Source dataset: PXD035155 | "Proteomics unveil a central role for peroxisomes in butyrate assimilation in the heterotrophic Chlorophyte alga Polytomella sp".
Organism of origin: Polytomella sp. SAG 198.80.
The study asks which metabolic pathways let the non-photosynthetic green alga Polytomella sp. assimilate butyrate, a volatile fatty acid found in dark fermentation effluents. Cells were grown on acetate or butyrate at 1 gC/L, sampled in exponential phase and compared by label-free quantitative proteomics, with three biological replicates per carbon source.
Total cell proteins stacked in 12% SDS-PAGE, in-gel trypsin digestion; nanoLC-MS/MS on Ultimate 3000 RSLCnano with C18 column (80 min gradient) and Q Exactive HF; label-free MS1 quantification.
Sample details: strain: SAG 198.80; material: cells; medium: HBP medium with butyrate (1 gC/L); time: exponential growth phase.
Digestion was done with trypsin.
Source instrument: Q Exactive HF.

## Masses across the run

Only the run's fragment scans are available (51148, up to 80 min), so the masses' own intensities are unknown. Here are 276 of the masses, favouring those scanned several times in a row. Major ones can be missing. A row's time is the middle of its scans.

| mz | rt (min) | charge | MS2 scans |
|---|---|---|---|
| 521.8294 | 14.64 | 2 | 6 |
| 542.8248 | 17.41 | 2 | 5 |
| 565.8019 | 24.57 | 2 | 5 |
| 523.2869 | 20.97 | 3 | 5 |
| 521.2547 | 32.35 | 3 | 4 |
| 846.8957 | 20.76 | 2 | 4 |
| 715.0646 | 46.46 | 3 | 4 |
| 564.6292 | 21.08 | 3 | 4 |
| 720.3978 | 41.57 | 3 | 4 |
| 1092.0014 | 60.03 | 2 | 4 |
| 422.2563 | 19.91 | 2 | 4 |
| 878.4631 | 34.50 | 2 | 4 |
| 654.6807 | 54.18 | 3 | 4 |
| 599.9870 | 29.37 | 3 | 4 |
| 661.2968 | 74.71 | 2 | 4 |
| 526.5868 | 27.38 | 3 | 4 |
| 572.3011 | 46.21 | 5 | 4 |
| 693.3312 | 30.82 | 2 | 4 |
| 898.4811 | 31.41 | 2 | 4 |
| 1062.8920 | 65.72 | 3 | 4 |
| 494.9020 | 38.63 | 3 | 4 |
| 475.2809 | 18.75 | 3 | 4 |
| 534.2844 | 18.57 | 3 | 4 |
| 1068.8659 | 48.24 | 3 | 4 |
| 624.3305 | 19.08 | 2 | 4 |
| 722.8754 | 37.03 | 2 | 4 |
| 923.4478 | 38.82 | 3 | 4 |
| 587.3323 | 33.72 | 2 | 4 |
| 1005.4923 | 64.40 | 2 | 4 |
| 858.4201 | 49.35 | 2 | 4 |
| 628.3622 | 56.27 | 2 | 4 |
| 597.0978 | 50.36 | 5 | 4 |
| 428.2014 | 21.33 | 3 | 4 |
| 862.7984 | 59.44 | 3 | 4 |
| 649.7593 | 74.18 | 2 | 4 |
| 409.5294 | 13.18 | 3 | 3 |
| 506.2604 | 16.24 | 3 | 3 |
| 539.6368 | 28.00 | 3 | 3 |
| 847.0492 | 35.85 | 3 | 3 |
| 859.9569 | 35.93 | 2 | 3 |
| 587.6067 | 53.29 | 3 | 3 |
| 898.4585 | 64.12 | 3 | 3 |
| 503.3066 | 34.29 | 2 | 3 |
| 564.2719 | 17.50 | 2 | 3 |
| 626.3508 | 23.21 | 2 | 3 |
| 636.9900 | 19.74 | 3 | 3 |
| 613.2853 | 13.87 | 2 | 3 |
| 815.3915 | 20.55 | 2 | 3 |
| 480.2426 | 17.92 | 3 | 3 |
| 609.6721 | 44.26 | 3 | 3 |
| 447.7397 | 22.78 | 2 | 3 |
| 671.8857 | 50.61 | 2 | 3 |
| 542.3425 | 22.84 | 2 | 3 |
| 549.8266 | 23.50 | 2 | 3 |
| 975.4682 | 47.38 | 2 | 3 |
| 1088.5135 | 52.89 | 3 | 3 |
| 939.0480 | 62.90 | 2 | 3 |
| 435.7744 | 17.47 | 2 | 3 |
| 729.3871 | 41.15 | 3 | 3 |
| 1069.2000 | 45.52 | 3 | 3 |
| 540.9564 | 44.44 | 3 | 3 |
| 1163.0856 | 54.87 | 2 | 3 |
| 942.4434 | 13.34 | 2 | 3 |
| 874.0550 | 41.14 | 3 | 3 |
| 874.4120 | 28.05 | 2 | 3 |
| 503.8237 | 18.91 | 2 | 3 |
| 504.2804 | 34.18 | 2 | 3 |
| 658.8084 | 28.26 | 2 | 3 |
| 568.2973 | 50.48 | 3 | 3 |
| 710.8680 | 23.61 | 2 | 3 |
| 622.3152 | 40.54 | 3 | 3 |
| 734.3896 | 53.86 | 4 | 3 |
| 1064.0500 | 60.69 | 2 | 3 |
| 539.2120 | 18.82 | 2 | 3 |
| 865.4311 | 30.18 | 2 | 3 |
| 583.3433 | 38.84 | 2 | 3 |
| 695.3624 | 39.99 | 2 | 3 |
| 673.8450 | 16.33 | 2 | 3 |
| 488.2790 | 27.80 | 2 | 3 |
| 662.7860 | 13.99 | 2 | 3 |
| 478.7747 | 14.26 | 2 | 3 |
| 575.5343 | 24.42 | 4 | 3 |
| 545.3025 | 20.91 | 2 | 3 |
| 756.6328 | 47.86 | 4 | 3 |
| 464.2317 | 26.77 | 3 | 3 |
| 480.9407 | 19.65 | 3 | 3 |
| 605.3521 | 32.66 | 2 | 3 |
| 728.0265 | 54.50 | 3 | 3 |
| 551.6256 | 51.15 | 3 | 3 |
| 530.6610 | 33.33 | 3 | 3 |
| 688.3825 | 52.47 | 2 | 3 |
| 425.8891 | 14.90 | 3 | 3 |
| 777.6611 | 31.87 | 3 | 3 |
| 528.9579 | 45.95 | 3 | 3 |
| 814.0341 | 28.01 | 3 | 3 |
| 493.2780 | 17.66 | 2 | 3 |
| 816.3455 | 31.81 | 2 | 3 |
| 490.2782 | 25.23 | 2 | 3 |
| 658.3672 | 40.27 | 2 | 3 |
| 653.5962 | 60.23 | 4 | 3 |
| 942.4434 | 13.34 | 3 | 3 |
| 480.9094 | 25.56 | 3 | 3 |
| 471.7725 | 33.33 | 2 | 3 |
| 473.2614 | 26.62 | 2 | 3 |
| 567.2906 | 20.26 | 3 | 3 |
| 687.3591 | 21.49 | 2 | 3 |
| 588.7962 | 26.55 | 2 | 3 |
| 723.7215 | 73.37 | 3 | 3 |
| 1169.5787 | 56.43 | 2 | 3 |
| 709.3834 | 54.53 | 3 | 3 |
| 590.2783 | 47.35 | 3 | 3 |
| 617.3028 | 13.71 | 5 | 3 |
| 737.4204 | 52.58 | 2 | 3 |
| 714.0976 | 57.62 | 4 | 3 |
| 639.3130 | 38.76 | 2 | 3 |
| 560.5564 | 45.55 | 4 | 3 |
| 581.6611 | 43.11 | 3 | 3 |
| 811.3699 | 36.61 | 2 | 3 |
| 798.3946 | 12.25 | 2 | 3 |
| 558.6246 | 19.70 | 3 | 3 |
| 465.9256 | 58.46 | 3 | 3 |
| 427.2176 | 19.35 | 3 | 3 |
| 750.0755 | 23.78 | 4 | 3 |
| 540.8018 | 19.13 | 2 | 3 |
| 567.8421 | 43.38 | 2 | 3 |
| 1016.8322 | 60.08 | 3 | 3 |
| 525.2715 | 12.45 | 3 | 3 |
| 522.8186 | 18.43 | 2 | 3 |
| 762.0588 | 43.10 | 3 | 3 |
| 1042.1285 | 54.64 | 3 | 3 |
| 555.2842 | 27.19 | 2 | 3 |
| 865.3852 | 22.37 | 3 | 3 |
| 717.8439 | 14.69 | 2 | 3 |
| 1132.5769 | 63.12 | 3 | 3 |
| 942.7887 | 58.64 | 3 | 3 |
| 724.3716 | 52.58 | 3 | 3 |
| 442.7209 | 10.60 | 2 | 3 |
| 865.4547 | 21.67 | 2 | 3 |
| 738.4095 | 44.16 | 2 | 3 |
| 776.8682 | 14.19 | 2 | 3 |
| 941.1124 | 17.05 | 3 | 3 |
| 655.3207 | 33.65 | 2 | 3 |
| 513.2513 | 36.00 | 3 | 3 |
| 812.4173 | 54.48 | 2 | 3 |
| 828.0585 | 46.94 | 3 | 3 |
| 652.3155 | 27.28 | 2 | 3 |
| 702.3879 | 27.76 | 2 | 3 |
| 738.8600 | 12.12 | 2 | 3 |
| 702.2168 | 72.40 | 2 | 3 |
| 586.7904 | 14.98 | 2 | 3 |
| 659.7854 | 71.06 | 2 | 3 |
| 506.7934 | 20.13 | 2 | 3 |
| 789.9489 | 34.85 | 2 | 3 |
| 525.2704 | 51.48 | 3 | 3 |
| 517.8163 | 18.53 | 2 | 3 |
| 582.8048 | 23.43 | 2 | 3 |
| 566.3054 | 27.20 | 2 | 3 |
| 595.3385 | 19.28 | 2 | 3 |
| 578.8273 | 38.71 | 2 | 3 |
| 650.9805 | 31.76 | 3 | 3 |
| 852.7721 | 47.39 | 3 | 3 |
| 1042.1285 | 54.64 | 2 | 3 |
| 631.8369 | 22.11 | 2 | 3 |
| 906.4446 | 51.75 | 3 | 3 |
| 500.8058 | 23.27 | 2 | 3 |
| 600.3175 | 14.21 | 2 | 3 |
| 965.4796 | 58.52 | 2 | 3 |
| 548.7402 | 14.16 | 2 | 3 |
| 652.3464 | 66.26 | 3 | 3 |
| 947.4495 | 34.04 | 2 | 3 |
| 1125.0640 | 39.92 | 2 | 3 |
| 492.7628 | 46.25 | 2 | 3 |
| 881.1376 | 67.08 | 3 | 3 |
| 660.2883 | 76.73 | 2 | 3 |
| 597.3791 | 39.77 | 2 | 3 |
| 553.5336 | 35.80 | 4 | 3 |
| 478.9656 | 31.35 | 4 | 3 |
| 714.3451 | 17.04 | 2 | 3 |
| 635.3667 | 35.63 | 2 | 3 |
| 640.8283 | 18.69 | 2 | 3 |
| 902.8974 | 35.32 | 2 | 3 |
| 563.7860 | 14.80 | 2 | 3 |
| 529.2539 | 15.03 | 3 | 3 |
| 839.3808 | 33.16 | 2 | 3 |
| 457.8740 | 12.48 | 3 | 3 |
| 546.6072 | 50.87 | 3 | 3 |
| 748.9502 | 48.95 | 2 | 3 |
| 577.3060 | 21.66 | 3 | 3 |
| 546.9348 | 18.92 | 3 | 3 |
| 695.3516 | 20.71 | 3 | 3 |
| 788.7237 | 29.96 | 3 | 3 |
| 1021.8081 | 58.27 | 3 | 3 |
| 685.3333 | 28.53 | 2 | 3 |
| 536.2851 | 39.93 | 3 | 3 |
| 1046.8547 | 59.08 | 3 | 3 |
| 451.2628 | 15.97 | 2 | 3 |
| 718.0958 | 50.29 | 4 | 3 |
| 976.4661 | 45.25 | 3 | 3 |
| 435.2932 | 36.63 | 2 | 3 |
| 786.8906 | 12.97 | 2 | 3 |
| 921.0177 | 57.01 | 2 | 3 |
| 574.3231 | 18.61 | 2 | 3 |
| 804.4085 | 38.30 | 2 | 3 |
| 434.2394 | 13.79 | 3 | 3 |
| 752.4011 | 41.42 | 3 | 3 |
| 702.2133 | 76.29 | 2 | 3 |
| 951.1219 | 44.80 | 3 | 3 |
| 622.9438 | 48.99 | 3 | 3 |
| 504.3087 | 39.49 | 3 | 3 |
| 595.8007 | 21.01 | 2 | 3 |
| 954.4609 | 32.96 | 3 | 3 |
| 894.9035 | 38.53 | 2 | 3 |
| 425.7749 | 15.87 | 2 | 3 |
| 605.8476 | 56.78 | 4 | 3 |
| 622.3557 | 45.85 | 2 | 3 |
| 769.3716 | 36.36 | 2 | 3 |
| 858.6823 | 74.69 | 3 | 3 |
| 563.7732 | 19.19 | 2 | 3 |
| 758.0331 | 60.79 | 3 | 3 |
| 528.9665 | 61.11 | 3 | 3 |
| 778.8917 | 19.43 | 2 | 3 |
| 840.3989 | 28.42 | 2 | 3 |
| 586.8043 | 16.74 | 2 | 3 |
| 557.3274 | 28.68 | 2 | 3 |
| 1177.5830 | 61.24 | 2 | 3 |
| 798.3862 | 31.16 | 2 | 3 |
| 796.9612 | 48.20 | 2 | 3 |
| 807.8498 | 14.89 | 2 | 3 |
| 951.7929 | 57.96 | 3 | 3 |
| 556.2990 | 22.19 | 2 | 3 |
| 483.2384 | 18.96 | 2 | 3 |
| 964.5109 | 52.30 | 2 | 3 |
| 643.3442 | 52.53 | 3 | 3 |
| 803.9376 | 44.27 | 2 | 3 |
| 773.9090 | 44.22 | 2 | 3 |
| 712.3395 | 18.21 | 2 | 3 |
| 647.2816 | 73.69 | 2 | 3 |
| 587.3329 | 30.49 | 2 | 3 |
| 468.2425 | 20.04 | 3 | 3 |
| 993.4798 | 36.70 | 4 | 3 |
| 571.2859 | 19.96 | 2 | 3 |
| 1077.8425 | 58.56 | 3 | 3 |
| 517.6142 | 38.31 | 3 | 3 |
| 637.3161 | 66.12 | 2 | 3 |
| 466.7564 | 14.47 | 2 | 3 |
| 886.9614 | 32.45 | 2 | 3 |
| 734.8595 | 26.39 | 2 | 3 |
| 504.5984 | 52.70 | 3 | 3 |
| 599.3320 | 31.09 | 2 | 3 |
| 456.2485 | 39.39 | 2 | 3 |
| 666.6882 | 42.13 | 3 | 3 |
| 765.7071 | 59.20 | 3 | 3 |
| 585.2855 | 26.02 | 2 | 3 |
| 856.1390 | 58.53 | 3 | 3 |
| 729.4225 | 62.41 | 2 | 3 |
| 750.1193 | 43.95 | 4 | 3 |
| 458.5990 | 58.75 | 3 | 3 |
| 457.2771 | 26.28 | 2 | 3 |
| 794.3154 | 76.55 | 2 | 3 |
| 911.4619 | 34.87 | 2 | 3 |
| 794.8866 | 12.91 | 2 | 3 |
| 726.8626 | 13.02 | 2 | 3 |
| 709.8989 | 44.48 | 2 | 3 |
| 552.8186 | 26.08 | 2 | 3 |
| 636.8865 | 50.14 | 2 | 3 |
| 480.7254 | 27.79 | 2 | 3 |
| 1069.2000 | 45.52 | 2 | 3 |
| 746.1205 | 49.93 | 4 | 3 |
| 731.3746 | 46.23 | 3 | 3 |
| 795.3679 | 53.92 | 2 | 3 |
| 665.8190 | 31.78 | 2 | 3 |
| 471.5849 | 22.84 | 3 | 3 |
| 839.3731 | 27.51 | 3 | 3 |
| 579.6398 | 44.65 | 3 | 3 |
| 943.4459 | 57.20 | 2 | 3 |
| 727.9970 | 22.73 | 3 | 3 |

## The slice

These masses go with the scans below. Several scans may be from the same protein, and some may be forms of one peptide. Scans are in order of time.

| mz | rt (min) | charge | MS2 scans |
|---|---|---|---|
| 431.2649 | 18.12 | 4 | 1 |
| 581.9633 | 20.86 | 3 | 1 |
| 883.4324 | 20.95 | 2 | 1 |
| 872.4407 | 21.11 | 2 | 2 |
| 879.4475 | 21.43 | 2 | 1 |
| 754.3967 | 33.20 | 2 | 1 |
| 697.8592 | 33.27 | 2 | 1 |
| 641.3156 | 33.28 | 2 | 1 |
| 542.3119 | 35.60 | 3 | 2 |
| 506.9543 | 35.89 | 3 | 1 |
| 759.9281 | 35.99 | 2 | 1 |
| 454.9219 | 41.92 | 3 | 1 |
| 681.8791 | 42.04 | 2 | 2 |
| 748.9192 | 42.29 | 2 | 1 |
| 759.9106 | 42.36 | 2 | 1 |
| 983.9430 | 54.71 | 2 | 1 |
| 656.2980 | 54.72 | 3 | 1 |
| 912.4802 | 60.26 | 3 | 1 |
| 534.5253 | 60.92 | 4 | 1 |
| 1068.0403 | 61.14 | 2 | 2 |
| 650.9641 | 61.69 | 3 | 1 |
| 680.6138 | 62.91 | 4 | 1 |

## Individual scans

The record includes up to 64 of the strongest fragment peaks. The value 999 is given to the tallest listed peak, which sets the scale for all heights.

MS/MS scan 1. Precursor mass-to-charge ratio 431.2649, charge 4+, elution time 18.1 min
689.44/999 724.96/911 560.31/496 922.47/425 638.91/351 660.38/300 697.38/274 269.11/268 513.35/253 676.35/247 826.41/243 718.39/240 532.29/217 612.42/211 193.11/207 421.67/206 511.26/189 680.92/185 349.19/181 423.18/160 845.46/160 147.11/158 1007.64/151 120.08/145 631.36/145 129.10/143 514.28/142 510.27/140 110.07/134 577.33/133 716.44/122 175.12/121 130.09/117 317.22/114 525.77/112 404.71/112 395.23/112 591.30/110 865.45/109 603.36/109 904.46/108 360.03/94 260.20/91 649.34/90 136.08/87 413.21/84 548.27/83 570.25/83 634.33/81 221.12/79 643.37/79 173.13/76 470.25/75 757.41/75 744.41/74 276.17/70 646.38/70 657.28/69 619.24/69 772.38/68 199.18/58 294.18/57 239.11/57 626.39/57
Likeliest peptide: TTAATIRPGLQVLRPK
Confidence in the match: 90%
Source protein: Phosphate acetyltransferase (PPAR00522_LOCUS16379, A0A7S0VCB8, Polytomella parva)
Labelled peaks:
129.10,y1-H2O
130.09,y1-NH3
147.11,y1
513.35,y4
612.42,y5
638.91,y11++
680.92,y12-NH3++
689.44,y12++
716.44,y13-NH3++
724.96,y13++
1007.64,y9

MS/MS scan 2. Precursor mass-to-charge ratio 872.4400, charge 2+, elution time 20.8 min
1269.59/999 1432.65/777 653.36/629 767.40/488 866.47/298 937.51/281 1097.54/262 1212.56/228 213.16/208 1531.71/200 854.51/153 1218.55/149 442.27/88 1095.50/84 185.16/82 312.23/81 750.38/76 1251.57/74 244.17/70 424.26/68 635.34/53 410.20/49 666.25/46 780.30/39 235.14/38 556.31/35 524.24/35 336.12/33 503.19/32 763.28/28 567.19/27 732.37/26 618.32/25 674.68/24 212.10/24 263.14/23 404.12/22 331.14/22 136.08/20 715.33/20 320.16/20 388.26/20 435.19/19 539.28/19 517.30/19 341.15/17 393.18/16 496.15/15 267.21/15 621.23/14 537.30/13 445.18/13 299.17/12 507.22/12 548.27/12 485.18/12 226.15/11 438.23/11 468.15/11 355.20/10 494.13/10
Likeliest peptide: VLVYGDC(cam)AVNPNPTPK
Confidence in the match: 99%
Source protein: Phosphate acetyltransferase (PPAR00522_LOCUS16379, A0A7S0VCB8, Polytomella parva)
Labelled peaks:
136.08,Y immonium
185.16,a2
212.10,int NP
213.16,b2
226.15,y2-H2O
235.14,int VY-CO
244.17,y2
263.14,int VY
312.23,b3
320.16,int VYG
331.14,int C(cam)AV
336.12,int YGD
404.12,int GDC(cam)A
410.20,int PNPT
424.26,y4-H2O
435.19,int VYGD
442.27,y4
496.15,int YGDC(cam)
539.28,y5-NH3
556.31,y5
653.36,y6
750.38,y7-NH3
767.40,y7
866.47,y8
937.51,y9
1097.54,y10
1212.56,y11
1251.57,y12-H2O
1269.59,y12
1432.65,y13
1531.71,y14

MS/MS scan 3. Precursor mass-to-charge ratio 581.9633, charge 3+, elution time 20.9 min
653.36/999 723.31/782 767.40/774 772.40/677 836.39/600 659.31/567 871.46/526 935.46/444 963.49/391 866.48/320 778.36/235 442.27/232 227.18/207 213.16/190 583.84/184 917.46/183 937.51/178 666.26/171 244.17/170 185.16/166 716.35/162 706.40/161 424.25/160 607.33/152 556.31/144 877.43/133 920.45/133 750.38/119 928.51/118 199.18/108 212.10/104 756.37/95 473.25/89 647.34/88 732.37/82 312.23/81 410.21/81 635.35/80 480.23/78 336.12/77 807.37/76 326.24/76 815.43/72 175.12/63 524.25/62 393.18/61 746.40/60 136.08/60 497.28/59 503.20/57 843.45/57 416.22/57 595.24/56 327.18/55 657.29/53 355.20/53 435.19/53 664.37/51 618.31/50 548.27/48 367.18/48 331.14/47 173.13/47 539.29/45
The same neutral mass as scan 2, at another charge and at about the same time. Recurring here: scan 2's b3, y2, y4, y5, y6, y7, y8 and y9.
Likeliest peptide: VLVYGDC(cam)AVNPNPTPK
Confidence in the match: 99%
Source protein: Phosphate acetyltransferase (PPAR00522_LOCUS16379, A0A7S0VCB8, Polytomella parva)
Labelled peaks:
136.08,Y immonium
185.16,a2
213.16,b2
244.17,y2
312.23,b3
327.18,y6++
331.14,int C(cam)AV
336.12,int YGD
424.25,y4-H2O
435.19,int VYGD
442.27,y4
539.29,y5-NH3
556.31,y5
635.35,y6-H2O
647.34,b6
653.36,y6
750.38,y7-NH3
767.40,y7
807.37,b7
866.48,y8
937.51,y9

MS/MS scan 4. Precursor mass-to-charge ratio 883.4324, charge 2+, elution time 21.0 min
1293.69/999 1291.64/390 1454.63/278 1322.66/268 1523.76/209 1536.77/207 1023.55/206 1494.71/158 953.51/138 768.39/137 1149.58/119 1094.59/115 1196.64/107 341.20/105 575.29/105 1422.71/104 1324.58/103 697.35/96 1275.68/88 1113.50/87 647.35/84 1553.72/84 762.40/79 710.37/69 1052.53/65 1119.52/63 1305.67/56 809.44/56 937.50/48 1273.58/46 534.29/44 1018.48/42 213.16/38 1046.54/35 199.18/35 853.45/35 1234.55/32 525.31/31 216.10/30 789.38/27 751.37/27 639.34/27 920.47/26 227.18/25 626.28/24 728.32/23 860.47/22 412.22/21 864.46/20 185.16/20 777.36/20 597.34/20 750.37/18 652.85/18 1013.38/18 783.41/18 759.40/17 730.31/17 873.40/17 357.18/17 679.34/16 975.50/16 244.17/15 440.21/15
Likeliest peptide: unidentified

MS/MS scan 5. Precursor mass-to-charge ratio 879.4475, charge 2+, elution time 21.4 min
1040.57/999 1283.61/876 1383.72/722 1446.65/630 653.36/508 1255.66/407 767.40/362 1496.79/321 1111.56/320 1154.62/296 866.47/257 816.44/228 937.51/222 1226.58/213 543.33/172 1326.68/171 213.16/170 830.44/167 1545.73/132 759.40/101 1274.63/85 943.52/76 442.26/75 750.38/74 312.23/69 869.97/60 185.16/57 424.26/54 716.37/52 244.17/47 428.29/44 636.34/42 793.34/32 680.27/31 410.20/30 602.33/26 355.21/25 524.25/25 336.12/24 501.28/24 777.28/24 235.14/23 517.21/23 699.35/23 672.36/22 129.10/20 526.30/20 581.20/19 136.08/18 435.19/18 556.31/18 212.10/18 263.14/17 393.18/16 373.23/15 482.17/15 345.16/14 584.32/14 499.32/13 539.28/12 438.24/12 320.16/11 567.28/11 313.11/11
Against scan 3, the neutral mass is about 14.01 Da heavier. The peaks in common include scan 3's b3, y2, y4, y5, y6, y7, y8 and y9.
Likeliest peptide: VLVYGDC(pam)AVNPNPTPK
Confidence in the match: 90%
Source protein: Phosphate acetyltransferase (PPAR00522_LOCUS16379, A0A7S0VCB8, Polytomella parva)
Labelled peaks:
129.10,y1-H2O
136.08,Y immonium
185.16,a2
212.10,int NP
213.16,b2
235.14,int VY-CO
244.17,y2
263.14,int VY
312.23,b3
320.16,int VYG
336.12,int YGD
345.16,int C(pam)AV
410.20,int PNPT
424.26,y4-H2O
435.19,int VYGD
442.26,y4
539.28,y5-NH3
556.31,y5
636.34,y6-NH3
653.36,y6
750.38,y7-NH3
767.40,y7
866.47,y8
937.51,y9
1111.56,y10
1226.58,y11
1283.61,y12
1545.73,y14

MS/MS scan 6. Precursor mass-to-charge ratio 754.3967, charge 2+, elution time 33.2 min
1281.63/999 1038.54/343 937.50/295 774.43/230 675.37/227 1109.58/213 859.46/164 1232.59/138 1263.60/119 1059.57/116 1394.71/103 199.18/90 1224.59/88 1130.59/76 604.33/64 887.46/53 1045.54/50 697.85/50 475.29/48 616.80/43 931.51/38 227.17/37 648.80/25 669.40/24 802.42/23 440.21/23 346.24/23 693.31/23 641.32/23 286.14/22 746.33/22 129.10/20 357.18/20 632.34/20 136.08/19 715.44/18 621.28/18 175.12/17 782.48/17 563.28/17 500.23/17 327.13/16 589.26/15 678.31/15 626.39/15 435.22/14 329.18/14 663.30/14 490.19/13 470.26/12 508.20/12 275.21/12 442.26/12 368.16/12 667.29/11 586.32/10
Likeliest peptide: LLGDATYVAEEAKK
Confidence in the match: 99%
Source protein: Phosphate acetyltransferase (PPAR00522_LOCUS16379, A0A7S0VCB8, Polytomella parva)
Labelled peaks:
129.10,y1-H2O
136.08,Y immonium
199.18,a2
227.17,b2
275.21,y2
286.14,int LGD
329.18,int EAK
346.24,y3
357.18,int LGDA
435.22,int ATYV
442.26,a5
470.26,b5
475.29,y4
586.32,y5-H2O
604.33,y5
641.32,y12++
675.37,y6
697.85,y13++
774.43,y7
937.50,y8
1038.54,y9
1109.58,y10
1281.63,y12
1394.71,y13

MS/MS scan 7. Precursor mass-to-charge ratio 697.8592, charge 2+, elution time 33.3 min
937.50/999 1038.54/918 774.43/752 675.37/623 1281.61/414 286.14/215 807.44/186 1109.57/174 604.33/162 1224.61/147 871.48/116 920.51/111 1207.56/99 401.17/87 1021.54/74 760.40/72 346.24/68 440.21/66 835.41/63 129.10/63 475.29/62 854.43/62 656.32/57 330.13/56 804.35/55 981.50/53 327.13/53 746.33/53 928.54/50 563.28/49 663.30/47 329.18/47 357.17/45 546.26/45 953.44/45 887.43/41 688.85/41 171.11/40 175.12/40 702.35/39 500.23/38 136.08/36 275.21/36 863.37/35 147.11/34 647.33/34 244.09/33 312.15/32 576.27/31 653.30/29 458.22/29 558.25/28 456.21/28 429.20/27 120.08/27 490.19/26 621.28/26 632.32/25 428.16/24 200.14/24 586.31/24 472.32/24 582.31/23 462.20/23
Against scan 6, this peptide measures about 113.08 Da lighter. Recurring here: that scan's y3, y4, y5, y6, y7, y8, y9 and y10. Moved by the same mass: that scan's b5 to 357.17 (b4 here).
Likeliest peptide: LGDATYVAEEAKK
Confidence in the match: 99%
Source protein: Phosphate acetyltransferase (PPAR00522_LOCUS16379, A0A7S0VCB8, Polytomella parva)
Labelled peaks:
129.10,y1-H2O
136.08,Y immonium
147.11,y1
171.11,b2
200.14,int AK
244.09,int GDA
275.21,y2
286.14,b3
329.18,y6-H2O++
330.13,int AEE
346.24,y3
357.17,b4
401.17,int AEEA
440.21,b5-H2O
458.22,b5
475.29,y4
586.31,y5-H2O
604.33,y5
632.32,y12-H2O++
675.37,y6
688.85,parent-H2O++
702.35,b7-H2O
774.43,y7
937.50,y8
1038.54,y9
1109.57,y10
1224.61,y11

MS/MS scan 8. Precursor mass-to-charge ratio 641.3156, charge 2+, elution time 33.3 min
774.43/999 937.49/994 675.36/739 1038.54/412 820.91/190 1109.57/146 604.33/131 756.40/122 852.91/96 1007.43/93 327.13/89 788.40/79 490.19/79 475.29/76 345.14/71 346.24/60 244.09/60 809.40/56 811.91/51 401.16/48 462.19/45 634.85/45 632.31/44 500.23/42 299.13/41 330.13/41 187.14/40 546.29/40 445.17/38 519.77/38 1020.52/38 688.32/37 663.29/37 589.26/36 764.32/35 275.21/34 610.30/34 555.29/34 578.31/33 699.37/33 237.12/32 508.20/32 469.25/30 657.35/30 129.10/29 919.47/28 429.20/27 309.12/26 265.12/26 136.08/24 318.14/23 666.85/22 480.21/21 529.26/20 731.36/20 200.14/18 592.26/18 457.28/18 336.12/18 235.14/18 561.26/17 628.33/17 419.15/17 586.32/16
Relative to scan 7, this peptide measures about 113.09 Da lighter. Shared peaks include scan 7's y3, y4, y5, y6, y7, y8, y9 and y10. Moved by the same mass: that scan's b4 to 244.09 (b3 here), b5 to 345.14 (b4 here).
Likeliest peptide: GDATYVAEEAKK
Confidence in the match: 99%
Source protein: Phosphate acetyltransferase (PPAR00522_LOCUS16379, A0A7S0VCB8, Polytomella parva)
Labelled peaks:
129.10,y1-H2O
136.08,Y immonium
200.14,int AK
237.12,int TY-CO
244.09,b3
265.12,int TY
275.21,y2
327.13,b4-H2O
330.13,int AEE
345.14,b4
346.24,y3
401.16,int AEEA
429.20,int VAEE
457.28,y4-H2O
469.25,y8++
475.29,y4
480.21,a5
490.19,b5-H2O
508.20,b5
519.77,y9++
546.29,y10-H2O++
555.29,y10++
586.32,y5-H2O
589.26,b6-H2O
604.33,y5
632.31,parent-H2O++
657.35,y6-H2O
675.36,y6
774.43,y7
937.49,y8
1007.43,b10
1020.52,y9-H2O
1038.54,y9
1109.57,y10

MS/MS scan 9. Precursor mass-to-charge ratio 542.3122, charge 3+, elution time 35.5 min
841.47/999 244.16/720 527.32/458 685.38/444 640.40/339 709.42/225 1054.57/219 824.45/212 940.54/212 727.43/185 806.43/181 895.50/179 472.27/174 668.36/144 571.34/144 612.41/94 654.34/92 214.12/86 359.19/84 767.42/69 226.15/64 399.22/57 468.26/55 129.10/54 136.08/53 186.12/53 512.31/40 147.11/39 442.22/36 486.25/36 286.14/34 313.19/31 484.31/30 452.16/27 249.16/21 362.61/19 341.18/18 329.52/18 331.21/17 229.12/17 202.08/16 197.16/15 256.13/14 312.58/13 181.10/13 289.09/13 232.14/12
Likeliest peptide: KLGLDLSNVNVIDPK
Confidence in the match: 99%
Source protein: Phosphate acetyltransferase (PPAR00522_LOCUS16379, A0A7S0VCB8, Polytomella parva)
Labelled peaks:
129.10,y1-H2O
147.11,y1
186.12,int NV-CO
202.08,int SN
214.12,int NV
226.15,y2-H2O
229.12,int LD
244.16,y2
286.14,int GLD
313.19,int VNV
341.18,y3-H2O
359.19,y3
399.22,int LGLD
472.27,y4
527.32,b5
571.34,y5
612.41,a6
640.40,b6
668.36,y6-NH3
685.38,y6
709.42,b7-H2O
727.43,b7
767.42,y7-NH3
824.45,b8-NH3
841.47,b8
940.54,b9
1054.57,b10

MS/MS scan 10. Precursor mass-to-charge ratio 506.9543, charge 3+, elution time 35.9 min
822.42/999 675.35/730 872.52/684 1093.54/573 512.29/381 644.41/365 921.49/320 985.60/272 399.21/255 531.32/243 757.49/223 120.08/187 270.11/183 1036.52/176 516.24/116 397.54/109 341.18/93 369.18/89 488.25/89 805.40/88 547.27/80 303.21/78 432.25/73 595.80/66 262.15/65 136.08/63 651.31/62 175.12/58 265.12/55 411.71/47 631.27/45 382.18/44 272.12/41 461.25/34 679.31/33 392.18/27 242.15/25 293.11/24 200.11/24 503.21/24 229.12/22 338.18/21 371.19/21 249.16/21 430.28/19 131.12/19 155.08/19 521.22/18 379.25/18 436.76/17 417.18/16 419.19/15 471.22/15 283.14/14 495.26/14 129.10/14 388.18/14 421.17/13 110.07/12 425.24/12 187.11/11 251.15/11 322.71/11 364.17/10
Likeliest peptide: LQEYIDILVEKR
Confidence in the match: 99%
Source protein: Phosphate acetyltransferase (PPAR00522_LOCUS16379, A0A7S0VCB8, Polytomella parva)
Labelled peaks:
136.08,Y immonium
175.12,y1
242.15,b2
303.21,y2
322.71,y5++
371.19,b3
379.25,y6++
392.18,int YID
421.17,int QEY
432.25,y3
436.76,y7++
516.24,b4-H2O
521.22,int EYID
531.32,y4
644.41,y5
757.49,y6
872.52,y7
985.60,y8

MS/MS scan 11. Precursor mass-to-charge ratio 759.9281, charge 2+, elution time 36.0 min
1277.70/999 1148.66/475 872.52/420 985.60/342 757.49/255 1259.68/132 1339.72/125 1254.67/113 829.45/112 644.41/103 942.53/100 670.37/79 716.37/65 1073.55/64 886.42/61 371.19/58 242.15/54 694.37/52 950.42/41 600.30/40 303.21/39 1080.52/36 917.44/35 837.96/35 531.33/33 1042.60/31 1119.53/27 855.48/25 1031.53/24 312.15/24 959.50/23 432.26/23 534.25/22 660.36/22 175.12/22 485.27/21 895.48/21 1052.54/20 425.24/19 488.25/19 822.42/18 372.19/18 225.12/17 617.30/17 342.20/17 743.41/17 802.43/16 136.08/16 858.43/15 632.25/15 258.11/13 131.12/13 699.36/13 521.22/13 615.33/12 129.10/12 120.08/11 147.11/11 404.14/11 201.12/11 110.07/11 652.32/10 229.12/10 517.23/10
Same neutral mass as scan 10, in a different charge state and at about the same time. Recurring here: scan 10's y1, y2, y3, y4, y5, y6, y7 and y8.
Likeliest peptide: LQEYIDILVEKR
Confidence in the match: 99%
Source protein: Phosphate acetyltransferase (PPAR00522_LOCUS16379, A0A7S0VCB8, Polytomella parva)
Labelled peaks:
136.08,Y immonium
175.12,y1
201.12,int ID-CO
225.12,b2-NH3
229.12,int ID
242.15,b2
258.11,int QE
303.21,y2
342.20,int IDI
371.19,b3
432.26,y3
517.23,b4-NH3
521.22,int EYID
531.33,y4
534.25,b4
644.41,y5
694.37,y11-H2O++
757.49,y6
855.48,y7-NH3
858.43,b7-NH3
872.52,y7
985.60,y8
1148.66,y9
1259.68,y10-H2O
1277.70,y10

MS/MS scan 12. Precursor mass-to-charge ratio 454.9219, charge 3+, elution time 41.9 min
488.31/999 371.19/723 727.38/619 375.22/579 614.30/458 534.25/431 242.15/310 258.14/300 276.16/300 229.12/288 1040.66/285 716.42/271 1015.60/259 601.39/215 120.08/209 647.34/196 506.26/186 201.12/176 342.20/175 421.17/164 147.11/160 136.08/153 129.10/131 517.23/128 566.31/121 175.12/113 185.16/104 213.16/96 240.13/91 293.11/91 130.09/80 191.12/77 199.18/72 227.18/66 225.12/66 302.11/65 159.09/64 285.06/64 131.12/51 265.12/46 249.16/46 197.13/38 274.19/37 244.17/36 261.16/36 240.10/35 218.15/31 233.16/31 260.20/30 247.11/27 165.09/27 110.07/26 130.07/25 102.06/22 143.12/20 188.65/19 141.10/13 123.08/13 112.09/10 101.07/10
Against scan 10, the neutral mass is about 156.10 Da lighter. The peaks in common include scan 10's b2 and b3. Shifted by that mass: scan 10's y2 to 147.11 (y1 here), y3 to 276.16 (y2 here), y4 to 375.22 (y3 here), y5 to 488.31 (y4 here), y6 to 601.39 (y5 here).
Likeliest peptide: LQEYIDILVEK
Confidence in the match: 99%
Source protein: Phosphate acetyltransferase (PPAR00522_LOCUS16379, A0A7S0VCB8, Polytomella parva)
Labelled peaks:
101.07,Q immonium
102.06,E immonium
129.10,y1-H2O
130.09,y1-NH3
136.08,Y immonium
147.11,y1
185.16,int LV-CO
199.18,int IL-CO
201.12,int ID-CO
213.16,int LV
225.12,b2-NH3
227.18,int IL
229.12,int ID
242.15,b2
258.14,y2-H2O
265.12,int EY-CO
276.16,y2
293.11,int EY
342.20,int IDI
371.19,b3
375.22,y3
421.17,int QEY
488.31,y4
506.26,a4
517.23,b4-NH3
534.25,b4
601.39,y5
647.34,b5
716.42,y6

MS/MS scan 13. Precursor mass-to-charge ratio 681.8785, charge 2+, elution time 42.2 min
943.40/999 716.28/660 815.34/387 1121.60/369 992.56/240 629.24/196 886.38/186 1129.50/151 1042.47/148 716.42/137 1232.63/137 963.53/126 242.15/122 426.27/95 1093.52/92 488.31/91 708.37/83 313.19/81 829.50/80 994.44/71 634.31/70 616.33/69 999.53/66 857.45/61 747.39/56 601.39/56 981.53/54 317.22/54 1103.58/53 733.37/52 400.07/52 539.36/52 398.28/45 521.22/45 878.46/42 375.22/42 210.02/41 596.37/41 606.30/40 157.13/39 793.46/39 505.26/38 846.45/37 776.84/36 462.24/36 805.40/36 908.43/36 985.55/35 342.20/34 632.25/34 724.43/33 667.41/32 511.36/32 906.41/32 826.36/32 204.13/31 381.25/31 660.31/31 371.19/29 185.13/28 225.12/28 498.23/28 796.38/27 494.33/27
Same neutral mass as scan 12, at another charge and at about the same time. Shared peaks include scan 12's b2, b3, y3, y4, y5 and y6.
Likeliest peptide: LQEYIDILVEK
Confidence in the match: 99%
Source protein: Phosphate acetyltransferase (PPAR00522_LOCUS16379, A0A7S0VCB8, Polytomella parva)
Labelled peaks:
225.12,b2-NH3
242.15,b2
342.20,int IDI
371.19,b3
375.22,y3
488.31,y4
521.22,int EYID
601.39,y5
616.33,y10-H2O++
716.42,y6
829.50,y7
857.45,b7-H2O
992.56,y8
1103.58,y9-H2O
1121.60,y9
1232.63,y10-NH3

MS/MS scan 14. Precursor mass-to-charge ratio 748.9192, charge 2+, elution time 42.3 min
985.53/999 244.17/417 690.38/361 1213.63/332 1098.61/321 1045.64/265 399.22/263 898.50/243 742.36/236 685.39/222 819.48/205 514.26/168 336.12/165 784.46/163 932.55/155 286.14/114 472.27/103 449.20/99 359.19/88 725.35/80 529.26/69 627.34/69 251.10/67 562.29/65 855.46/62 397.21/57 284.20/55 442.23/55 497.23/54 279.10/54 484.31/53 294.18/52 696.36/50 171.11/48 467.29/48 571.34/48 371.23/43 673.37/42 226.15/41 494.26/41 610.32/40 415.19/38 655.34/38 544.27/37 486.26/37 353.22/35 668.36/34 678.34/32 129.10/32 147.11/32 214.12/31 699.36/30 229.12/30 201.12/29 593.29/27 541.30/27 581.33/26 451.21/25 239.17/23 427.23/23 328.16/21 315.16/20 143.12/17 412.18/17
Against scan 9, this peptide measures about 128.09 Da lighter. The peaks in common include that scan's y1, y2, y3, y4, y5 and y6. Moved by the same mass: that scan's b5 to 399.22 (b4 here).
Likeliest peptide: LGLDLSNVNVIDPK
Confidence in the match: 99%
Source protein: Phosphate acetyltransferase (PPAR00522_LOCUS16379, A0A7S0VCB8, Polytomella parva)
Labelled peaks:
129.10,y1-H2O
143.12,a2
147.11,y1
171.11,b2
214.12,int NV
226.15,y2-H2O
229.12,int LD
244.17,y2
284.20,b3
286.14,int GLD
315.16,int LSN
328.16,int NVN
359.19,y3
371.23,a4
399.22,b4
415.19,int SNVN
427.23,int NVNV
442.23,int NVID
472.27,y4
541.30,y10-NH3++
571.34,y5
668.36,y6-NH3
685.39,y6
696.36,b7-NH3
784.46,y7
898.50,y8
985.53,y9
1098.61,y10
1213.63,y11

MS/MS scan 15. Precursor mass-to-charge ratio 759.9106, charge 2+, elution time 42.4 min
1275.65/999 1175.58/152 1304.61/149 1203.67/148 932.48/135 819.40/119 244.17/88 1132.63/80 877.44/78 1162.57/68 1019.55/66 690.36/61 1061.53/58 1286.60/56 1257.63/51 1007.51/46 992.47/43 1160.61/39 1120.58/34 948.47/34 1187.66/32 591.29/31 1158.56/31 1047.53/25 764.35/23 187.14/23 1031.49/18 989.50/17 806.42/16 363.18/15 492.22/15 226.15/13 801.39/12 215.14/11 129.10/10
Likeliest peptide: no peptide assigned

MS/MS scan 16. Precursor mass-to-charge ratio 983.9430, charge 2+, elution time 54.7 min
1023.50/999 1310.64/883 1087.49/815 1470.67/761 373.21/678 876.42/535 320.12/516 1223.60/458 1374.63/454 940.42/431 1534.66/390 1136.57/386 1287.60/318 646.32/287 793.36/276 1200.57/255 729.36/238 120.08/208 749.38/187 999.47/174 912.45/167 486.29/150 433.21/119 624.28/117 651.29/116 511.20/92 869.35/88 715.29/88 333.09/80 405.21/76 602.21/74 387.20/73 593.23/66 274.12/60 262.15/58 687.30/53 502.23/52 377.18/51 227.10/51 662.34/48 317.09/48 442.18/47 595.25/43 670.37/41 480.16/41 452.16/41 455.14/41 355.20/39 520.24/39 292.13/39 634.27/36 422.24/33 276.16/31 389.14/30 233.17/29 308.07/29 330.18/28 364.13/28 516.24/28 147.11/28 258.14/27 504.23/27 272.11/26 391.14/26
Likeliest peptide: GDFLC(cam)SSIFFM(ox)C(cam)LPEK
Confidence in the match: 99%
Source protein: Phosphate acetyltransferase (PPAR00522_LOCUS16379, A0A7S0VCB8, Polytomella parva)
Labelled peaks:
120.08,F immonium
147.11,y1
227.10,int PE
258.14,y2-H2O
274.12,int LC(cam)
276.16,y2
292.13,a3
308.07,int M(ox)C(cam)
320.12,b3
355.20,y3-H2O
373.21,y3
405.21,a4
433.21,b4
442.18,int FFM(ox)
455.14,int FM(ox)C(cam)
486.29,y4
593.23,b5
646.32,y5
729.36,y6-CH4SO
793.36,y6
876.42,y7-CH4SO
940.42,y7
1023.50,y8-CH4SO
1087.49,y8
1136.57,y9-CH4SO
1200.57,y9
1287.60,y10
1310.64,y11-CH4SO
1374.63,y11
1470.67,y12-CH4SO
1534.66,y12

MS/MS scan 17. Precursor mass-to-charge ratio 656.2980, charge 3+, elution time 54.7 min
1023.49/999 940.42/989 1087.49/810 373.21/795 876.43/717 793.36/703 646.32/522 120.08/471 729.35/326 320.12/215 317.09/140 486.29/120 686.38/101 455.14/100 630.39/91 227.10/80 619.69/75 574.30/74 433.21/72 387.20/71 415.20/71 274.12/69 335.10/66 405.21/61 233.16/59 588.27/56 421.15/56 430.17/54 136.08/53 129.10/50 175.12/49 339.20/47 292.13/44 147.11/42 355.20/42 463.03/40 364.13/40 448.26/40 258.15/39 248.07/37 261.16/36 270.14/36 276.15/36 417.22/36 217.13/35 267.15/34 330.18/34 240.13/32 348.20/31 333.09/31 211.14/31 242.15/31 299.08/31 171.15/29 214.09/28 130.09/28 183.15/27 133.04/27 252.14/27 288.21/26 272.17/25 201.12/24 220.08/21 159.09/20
The same neutral mass as scan 16, in a different charge state and at about the same time. Recurring here: scan 16's y1, y2, y3, y4, y5, y6, y7 and y8.
Likeliest peptide: GDFLC(cam)SSIFFM(ox)C(cam)LPEK
Confidence in the match: 99%
Source protein: Phosphate acetyltransferase (PPAR00522_LOCUS16379, A0A7S0VCB8, Polytomella parva)
Labelled peaks:
120.08,F immonium
129.10,y1-H2O
130.09,y1-NH3
133.04,C(cam) immonium
147.11,y1
183.15,int LP-CO
201.12,int SI
211.14,int LP
220.08,int C(cam)S-CO
227.10,int PE
233.16,int FL-CO
248.07,int C(cam)S
258.15,y2-H2O
261.16,int FL
274.12,int LC(cam)
276.15,y2
292.13,a3
317.09,int C(cam)SS-H2O
320.12,b3
335.10,int C(cam)SS
355.20,y3-H2O
373.21,y3
405.21,a4
415.20,b4-H2O
433.21,b4
455.14,int FM(ox)C(cam)
486.29,y4
646.32,y5
793.36,y6
876.43,y7-CH4SO
940.42,y7
1023.49,y8-CH4SO
1087.49,y8

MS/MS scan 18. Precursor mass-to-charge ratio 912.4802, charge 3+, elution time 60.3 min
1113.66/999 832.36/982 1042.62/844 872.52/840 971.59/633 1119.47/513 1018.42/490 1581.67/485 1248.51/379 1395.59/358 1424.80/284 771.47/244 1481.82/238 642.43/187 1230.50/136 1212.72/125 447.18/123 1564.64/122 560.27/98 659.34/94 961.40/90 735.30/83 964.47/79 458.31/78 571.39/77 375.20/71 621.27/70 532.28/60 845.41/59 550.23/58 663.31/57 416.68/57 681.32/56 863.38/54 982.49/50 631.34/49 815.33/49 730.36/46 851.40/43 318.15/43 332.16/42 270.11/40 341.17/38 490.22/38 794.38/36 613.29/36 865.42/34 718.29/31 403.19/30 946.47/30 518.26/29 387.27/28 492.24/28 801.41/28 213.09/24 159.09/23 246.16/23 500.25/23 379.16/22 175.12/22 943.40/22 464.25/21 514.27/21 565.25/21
Likeliest peptide: VAM(ox)LSYSTLGSGAGPDVAAVTEAIAIVR
Confidence in the match: 99%
Source protein: Phosphate acetyltransferase (PPAR00522_LOCUS16379, A0A7S0VCB8, Polytomella parva)
Labelled peaks:
175.12,y1
213.09,int PD
270.11,int GPD
318.15,b3
332.16,int AM(ox)L
387.27,y3
458.31,y4
500.25,b5-H2O
518.26,b5
571.39,y5
642.43,y6
663.31,b6-H2O
681.32,b6
771.47,y7
851.40,b8-H2O
872.52,y8
964.47,b9-H2O
971.59,y9
982.49,b9
1042.62,y10
1113.66,y11
1212.72,y12
1424.80,y14
1481.82,y15

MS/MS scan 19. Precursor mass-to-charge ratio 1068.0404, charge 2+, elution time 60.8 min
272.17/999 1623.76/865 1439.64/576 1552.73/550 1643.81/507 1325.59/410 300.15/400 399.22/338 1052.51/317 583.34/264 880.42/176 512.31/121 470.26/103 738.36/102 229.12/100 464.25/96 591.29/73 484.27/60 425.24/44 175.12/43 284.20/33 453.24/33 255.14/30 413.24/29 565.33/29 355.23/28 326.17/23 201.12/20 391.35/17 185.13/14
Likeliest peptide: DLAVIAINSADTAAAFGFDPR
Confidence in the match: 99%
Source protein: Phosphate acetyltransferase (PPAR00522_LOCUS16379, A0A7S0VCB8, Polytomella parva)
Labelled peaks:
175.12,y1
185.13,int LA
201.12,a2
229.12,b2
255.14,y2-NH3
272.17,y2
284.20,int LAV
300.15,b3
355.23,int AVIA
399.22,b4
512.31,b5
565.33,b6-H2O
583.34,b6
591.29,y5
738.36,y6
880.42,y8
1052.51,y10
1325.59,y13
1439.64,y14
1552.73,y15
1623.76,y16

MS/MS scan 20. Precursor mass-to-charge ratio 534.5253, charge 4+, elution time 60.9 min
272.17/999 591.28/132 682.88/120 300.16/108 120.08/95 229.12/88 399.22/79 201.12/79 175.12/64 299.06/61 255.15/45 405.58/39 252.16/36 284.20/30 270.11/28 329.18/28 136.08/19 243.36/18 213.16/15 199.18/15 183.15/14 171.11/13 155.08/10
The same neutral mass as scan 19, at another charge and at about the same time. The peaks in common include that scan's b2, b3, b4, y1, y2 and y5.
Likeliest peptide: DLAVIAINSADTAAAFGFDPR
Confidence in the match: 90%
Source protein: Phosphate acetyltransferase (PPAR00522_LOCUS16379, A0A7S0VCB8, Polytomella parva)
Labelled peaks:
120.08,F immonium
171.11,int AV
175.12,y1
201.12,a2
213.16,int VI
229.12,b2
255.15,y2-NH3
272.17,y2
284.20,int LAV
300.16,b3
399.22,b4
591.28,y5

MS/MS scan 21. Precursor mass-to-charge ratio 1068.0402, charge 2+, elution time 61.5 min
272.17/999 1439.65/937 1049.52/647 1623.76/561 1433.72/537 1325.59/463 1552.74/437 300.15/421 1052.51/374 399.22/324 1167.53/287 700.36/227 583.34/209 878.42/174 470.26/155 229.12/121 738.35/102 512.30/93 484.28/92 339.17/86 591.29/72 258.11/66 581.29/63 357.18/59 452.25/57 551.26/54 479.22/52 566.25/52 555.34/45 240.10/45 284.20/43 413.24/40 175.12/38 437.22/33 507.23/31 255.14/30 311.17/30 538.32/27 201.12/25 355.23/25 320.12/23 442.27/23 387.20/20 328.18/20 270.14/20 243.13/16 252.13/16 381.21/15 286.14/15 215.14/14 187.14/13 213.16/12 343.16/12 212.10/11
The same precursor as scan 19. Shared peaks include that scan's y1, y2, y5, y6, y10, y14, y15 and y16.
Likeliest peptide: DLAVIAINSADTAAAFGFDPR
Confidence in the match: 99%
Source protein: Phosphate acetyltransferase (PPAR00522_LOCUS16379, A0A7S0VCB8, Polytomella parva)
Labelled peaks:
175.12,y1
201.12,a2
213.16,int VI
229.12,b2
255.14,y2-NH3
272.17,y2
284.20,int LAV
300.15,b3
320.12,int GFD
355.23,int AVIA
381.21,b4-H2O
387.20,y3
399.22,b4
512.30,b5
555.34,a6
583.34,b6
591.29,y5
738.35,y6
1052.51,y10
1167.53,y11
1439.65,y14
1552.74,y15
1623.76,y16

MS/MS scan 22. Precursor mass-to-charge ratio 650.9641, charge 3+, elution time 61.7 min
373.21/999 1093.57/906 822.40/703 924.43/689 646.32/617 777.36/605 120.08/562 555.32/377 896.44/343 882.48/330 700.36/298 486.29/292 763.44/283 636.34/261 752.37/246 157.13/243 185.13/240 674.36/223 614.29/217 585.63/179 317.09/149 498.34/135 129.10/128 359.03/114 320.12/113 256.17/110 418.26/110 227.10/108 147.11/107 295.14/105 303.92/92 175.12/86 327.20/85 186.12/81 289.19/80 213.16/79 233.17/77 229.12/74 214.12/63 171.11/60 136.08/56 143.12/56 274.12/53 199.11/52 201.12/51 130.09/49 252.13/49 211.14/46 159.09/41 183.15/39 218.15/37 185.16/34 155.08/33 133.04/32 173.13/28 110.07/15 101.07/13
Against scan 16, this peptide measures about 16.00 Da lighter. The peaks in common include that scan's b3, y1, y3, y4 and y5. Moved by the same mass: that scan's y6 to 777.36, y7 to 924.43.
Likeliest peptide: GDFLC(cam)SSIFFMC(cam)LPEK
Confidence in the match: 90%
Source protein: Phosphate acetyltransferase (PPAR00522_LOCUS16379, A0A7S0VCB8, Polytomella parva)
Labelled peaks:
120.08,F immonium
129.10,y1-H2O
130.09,y1-NH3
133.04,C(cam) immonium
147.11,y1
320.12,b3
373.21,y3
486.29,y4
646.32,y5
777.36,y6
924.43,y7

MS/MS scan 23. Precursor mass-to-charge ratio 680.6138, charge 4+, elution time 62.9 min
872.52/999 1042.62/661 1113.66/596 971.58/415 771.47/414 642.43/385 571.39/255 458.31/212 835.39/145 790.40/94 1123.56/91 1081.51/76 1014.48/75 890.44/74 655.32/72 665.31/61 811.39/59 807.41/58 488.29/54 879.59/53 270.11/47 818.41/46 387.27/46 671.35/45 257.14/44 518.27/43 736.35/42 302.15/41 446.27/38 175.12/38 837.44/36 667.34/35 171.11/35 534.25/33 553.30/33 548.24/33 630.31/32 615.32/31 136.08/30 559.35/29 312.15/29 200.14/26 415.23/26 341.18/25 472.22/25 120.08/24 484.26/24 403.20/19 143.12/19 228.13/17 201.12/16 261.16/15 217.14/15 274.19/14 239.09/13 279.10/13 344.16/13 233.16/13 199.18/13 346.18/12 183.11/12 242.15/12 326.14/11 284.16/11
Compared with scan 18, the neutral mass is about 15.99 Da lighter. The peaks in common include that scan's y4, y5, y6, y7, y8, y9, y10 and y11. Shifted by that mass: scan 18's b3 to 302.15.
Likeliest peptide: VAMLSYSTLGSGAGPDVAAVTEAIAIVR
Confidence in the match: 99%
Source protein: Phosphate acetyltransferase (PPAR00522_LOCUS16379, A0A7S0VCB8, Polytomella parva)
Labelled peaks:
136.08,Y immonium
143.12,a2
171.11,b2
175.12,y1
183.11,int LS-H2O
201.12,int LS
242.15,int VAA
270.11,int GPD
274.19,y2
302.15,b3
312.15,int PDV
387.27,y3
403.20,int AMLS
415.23,b4
458.31,y4
484.26,b5-H2O
571.39,y5
642.43,y6
771.47,y7
835.39,b8-H2O
872.52,y8
971.58,y9
1042.62,y10
1113.66,y11

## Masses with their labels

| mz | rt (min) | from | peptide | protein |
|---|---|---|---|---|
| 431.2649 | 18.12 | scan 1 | TTAATIRPGLQVLRPK | Phosphate acetyltransferase (A0A7S0VCB8) |
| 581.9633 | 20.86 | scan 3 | VLVYGDC(cam)AVNPNPTPK | Phosphate acetyltransferase (A0A7S0VCB8) |
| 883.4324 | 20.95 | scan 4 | unknown | - |
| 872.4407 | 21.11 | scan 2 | VLVYGDC(cam)AVNPNPTPK | Phosphate acetyltransferase (A0A7S0VCB8) |
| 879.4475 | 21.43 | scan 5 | VLVYGDC(pam)AVNPNPTPK | Phosphate acetyltransferase (A0A7S0VCB8) |
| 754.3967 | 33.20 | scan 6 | LLGDATYVAEEAKK | Phosphate acetyltransferase (A0A7S0VCB8) |
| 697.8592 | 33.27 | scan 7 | LGDATYVAEEAKK | Phosphate acetyltransferase (A0A7S0VCB8) |
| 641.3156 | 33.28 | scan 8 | GDATYVAEEAKK | Phosphate acetyltransferase (A0A7S0VCB8) |
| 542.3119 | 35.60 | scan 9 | KLGLDLSNVNVIDPK | Phosphate acetyltransferase (A0A7S0VCB8) |
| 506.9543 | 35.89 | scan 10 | LQEYIDILVEKR | Phosphate acetyltransferase (A0A7S0VCB8) |
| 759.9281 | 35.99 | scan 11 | LQEYIDILVEKR | Phosphate acetyltransferase (A0A7S0VCB8) |
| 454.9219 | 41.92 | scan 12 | LQEYIDILVEK | Phosphate acetyltransferase (A0A7S0VCB8) |
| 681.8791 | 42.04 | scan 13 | LQEYIDILVEK | Phosphate acetyltransferase (A0A7S0VCB8) |
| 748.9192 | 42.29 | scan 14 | LGLDLSNVNVIDPK | Phosphate acetyltransferase (A0A7S0VCB8) |
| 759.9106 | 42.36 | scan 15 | unknown | - |
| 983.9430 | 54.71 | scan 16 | GDFLC(cam)SSIFFM(ox)C(cam)LPEK | Phosphate acetyltransferase (A0A7S0VCB8) |
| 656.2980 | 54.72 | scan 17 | GDFLC(cam)SSIFFM(ox)C(cam)LPEK | Phosphate acetyltransferase (A0A7S0VCB8) |
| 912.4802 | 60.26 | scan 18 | VAM(ox)LSYSTLGSGAGPDVAAVTEAIAIVR | Phosphate acetyltransferase (A0A7S0VCB8) |
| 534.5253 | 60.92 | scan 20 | DLAVIAINSADTAAAFGFDPR | Phosphate acetyltransferase (A0A7S0VCB8) |
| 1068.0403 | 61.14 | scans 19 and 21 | DLAVIAINSADTAAAFGFDPR | Phosphate acetyltransferase (A0A7S0VCB8) |
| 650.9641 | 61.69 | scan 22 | GDFLC(cam)SSIFFMC(cam)LPEK | Phosphate acetyltransferase (A0A7S0VCB8) |
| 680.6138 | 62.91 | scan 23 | VAMLSYSTLGSGAGPDVAAVTEAIAIVR | Phosphate acetyltransferase (A0A7S0VCB8) |

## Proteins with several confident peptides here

- Scans 1, 2, 3, 5, 6, 7, 8, 9, 10, 11, 12, 13, 14, 16, 17, 18, 19, 20, 21, 22 and 23: 12 peptides of Phosphate acetyltransferase (PPAR00522_LOCUS16379, A0A7S0VCB8, Polytomella parva). These scans cover residues 297-324, 329-340 and 381-477 of its 583 residues.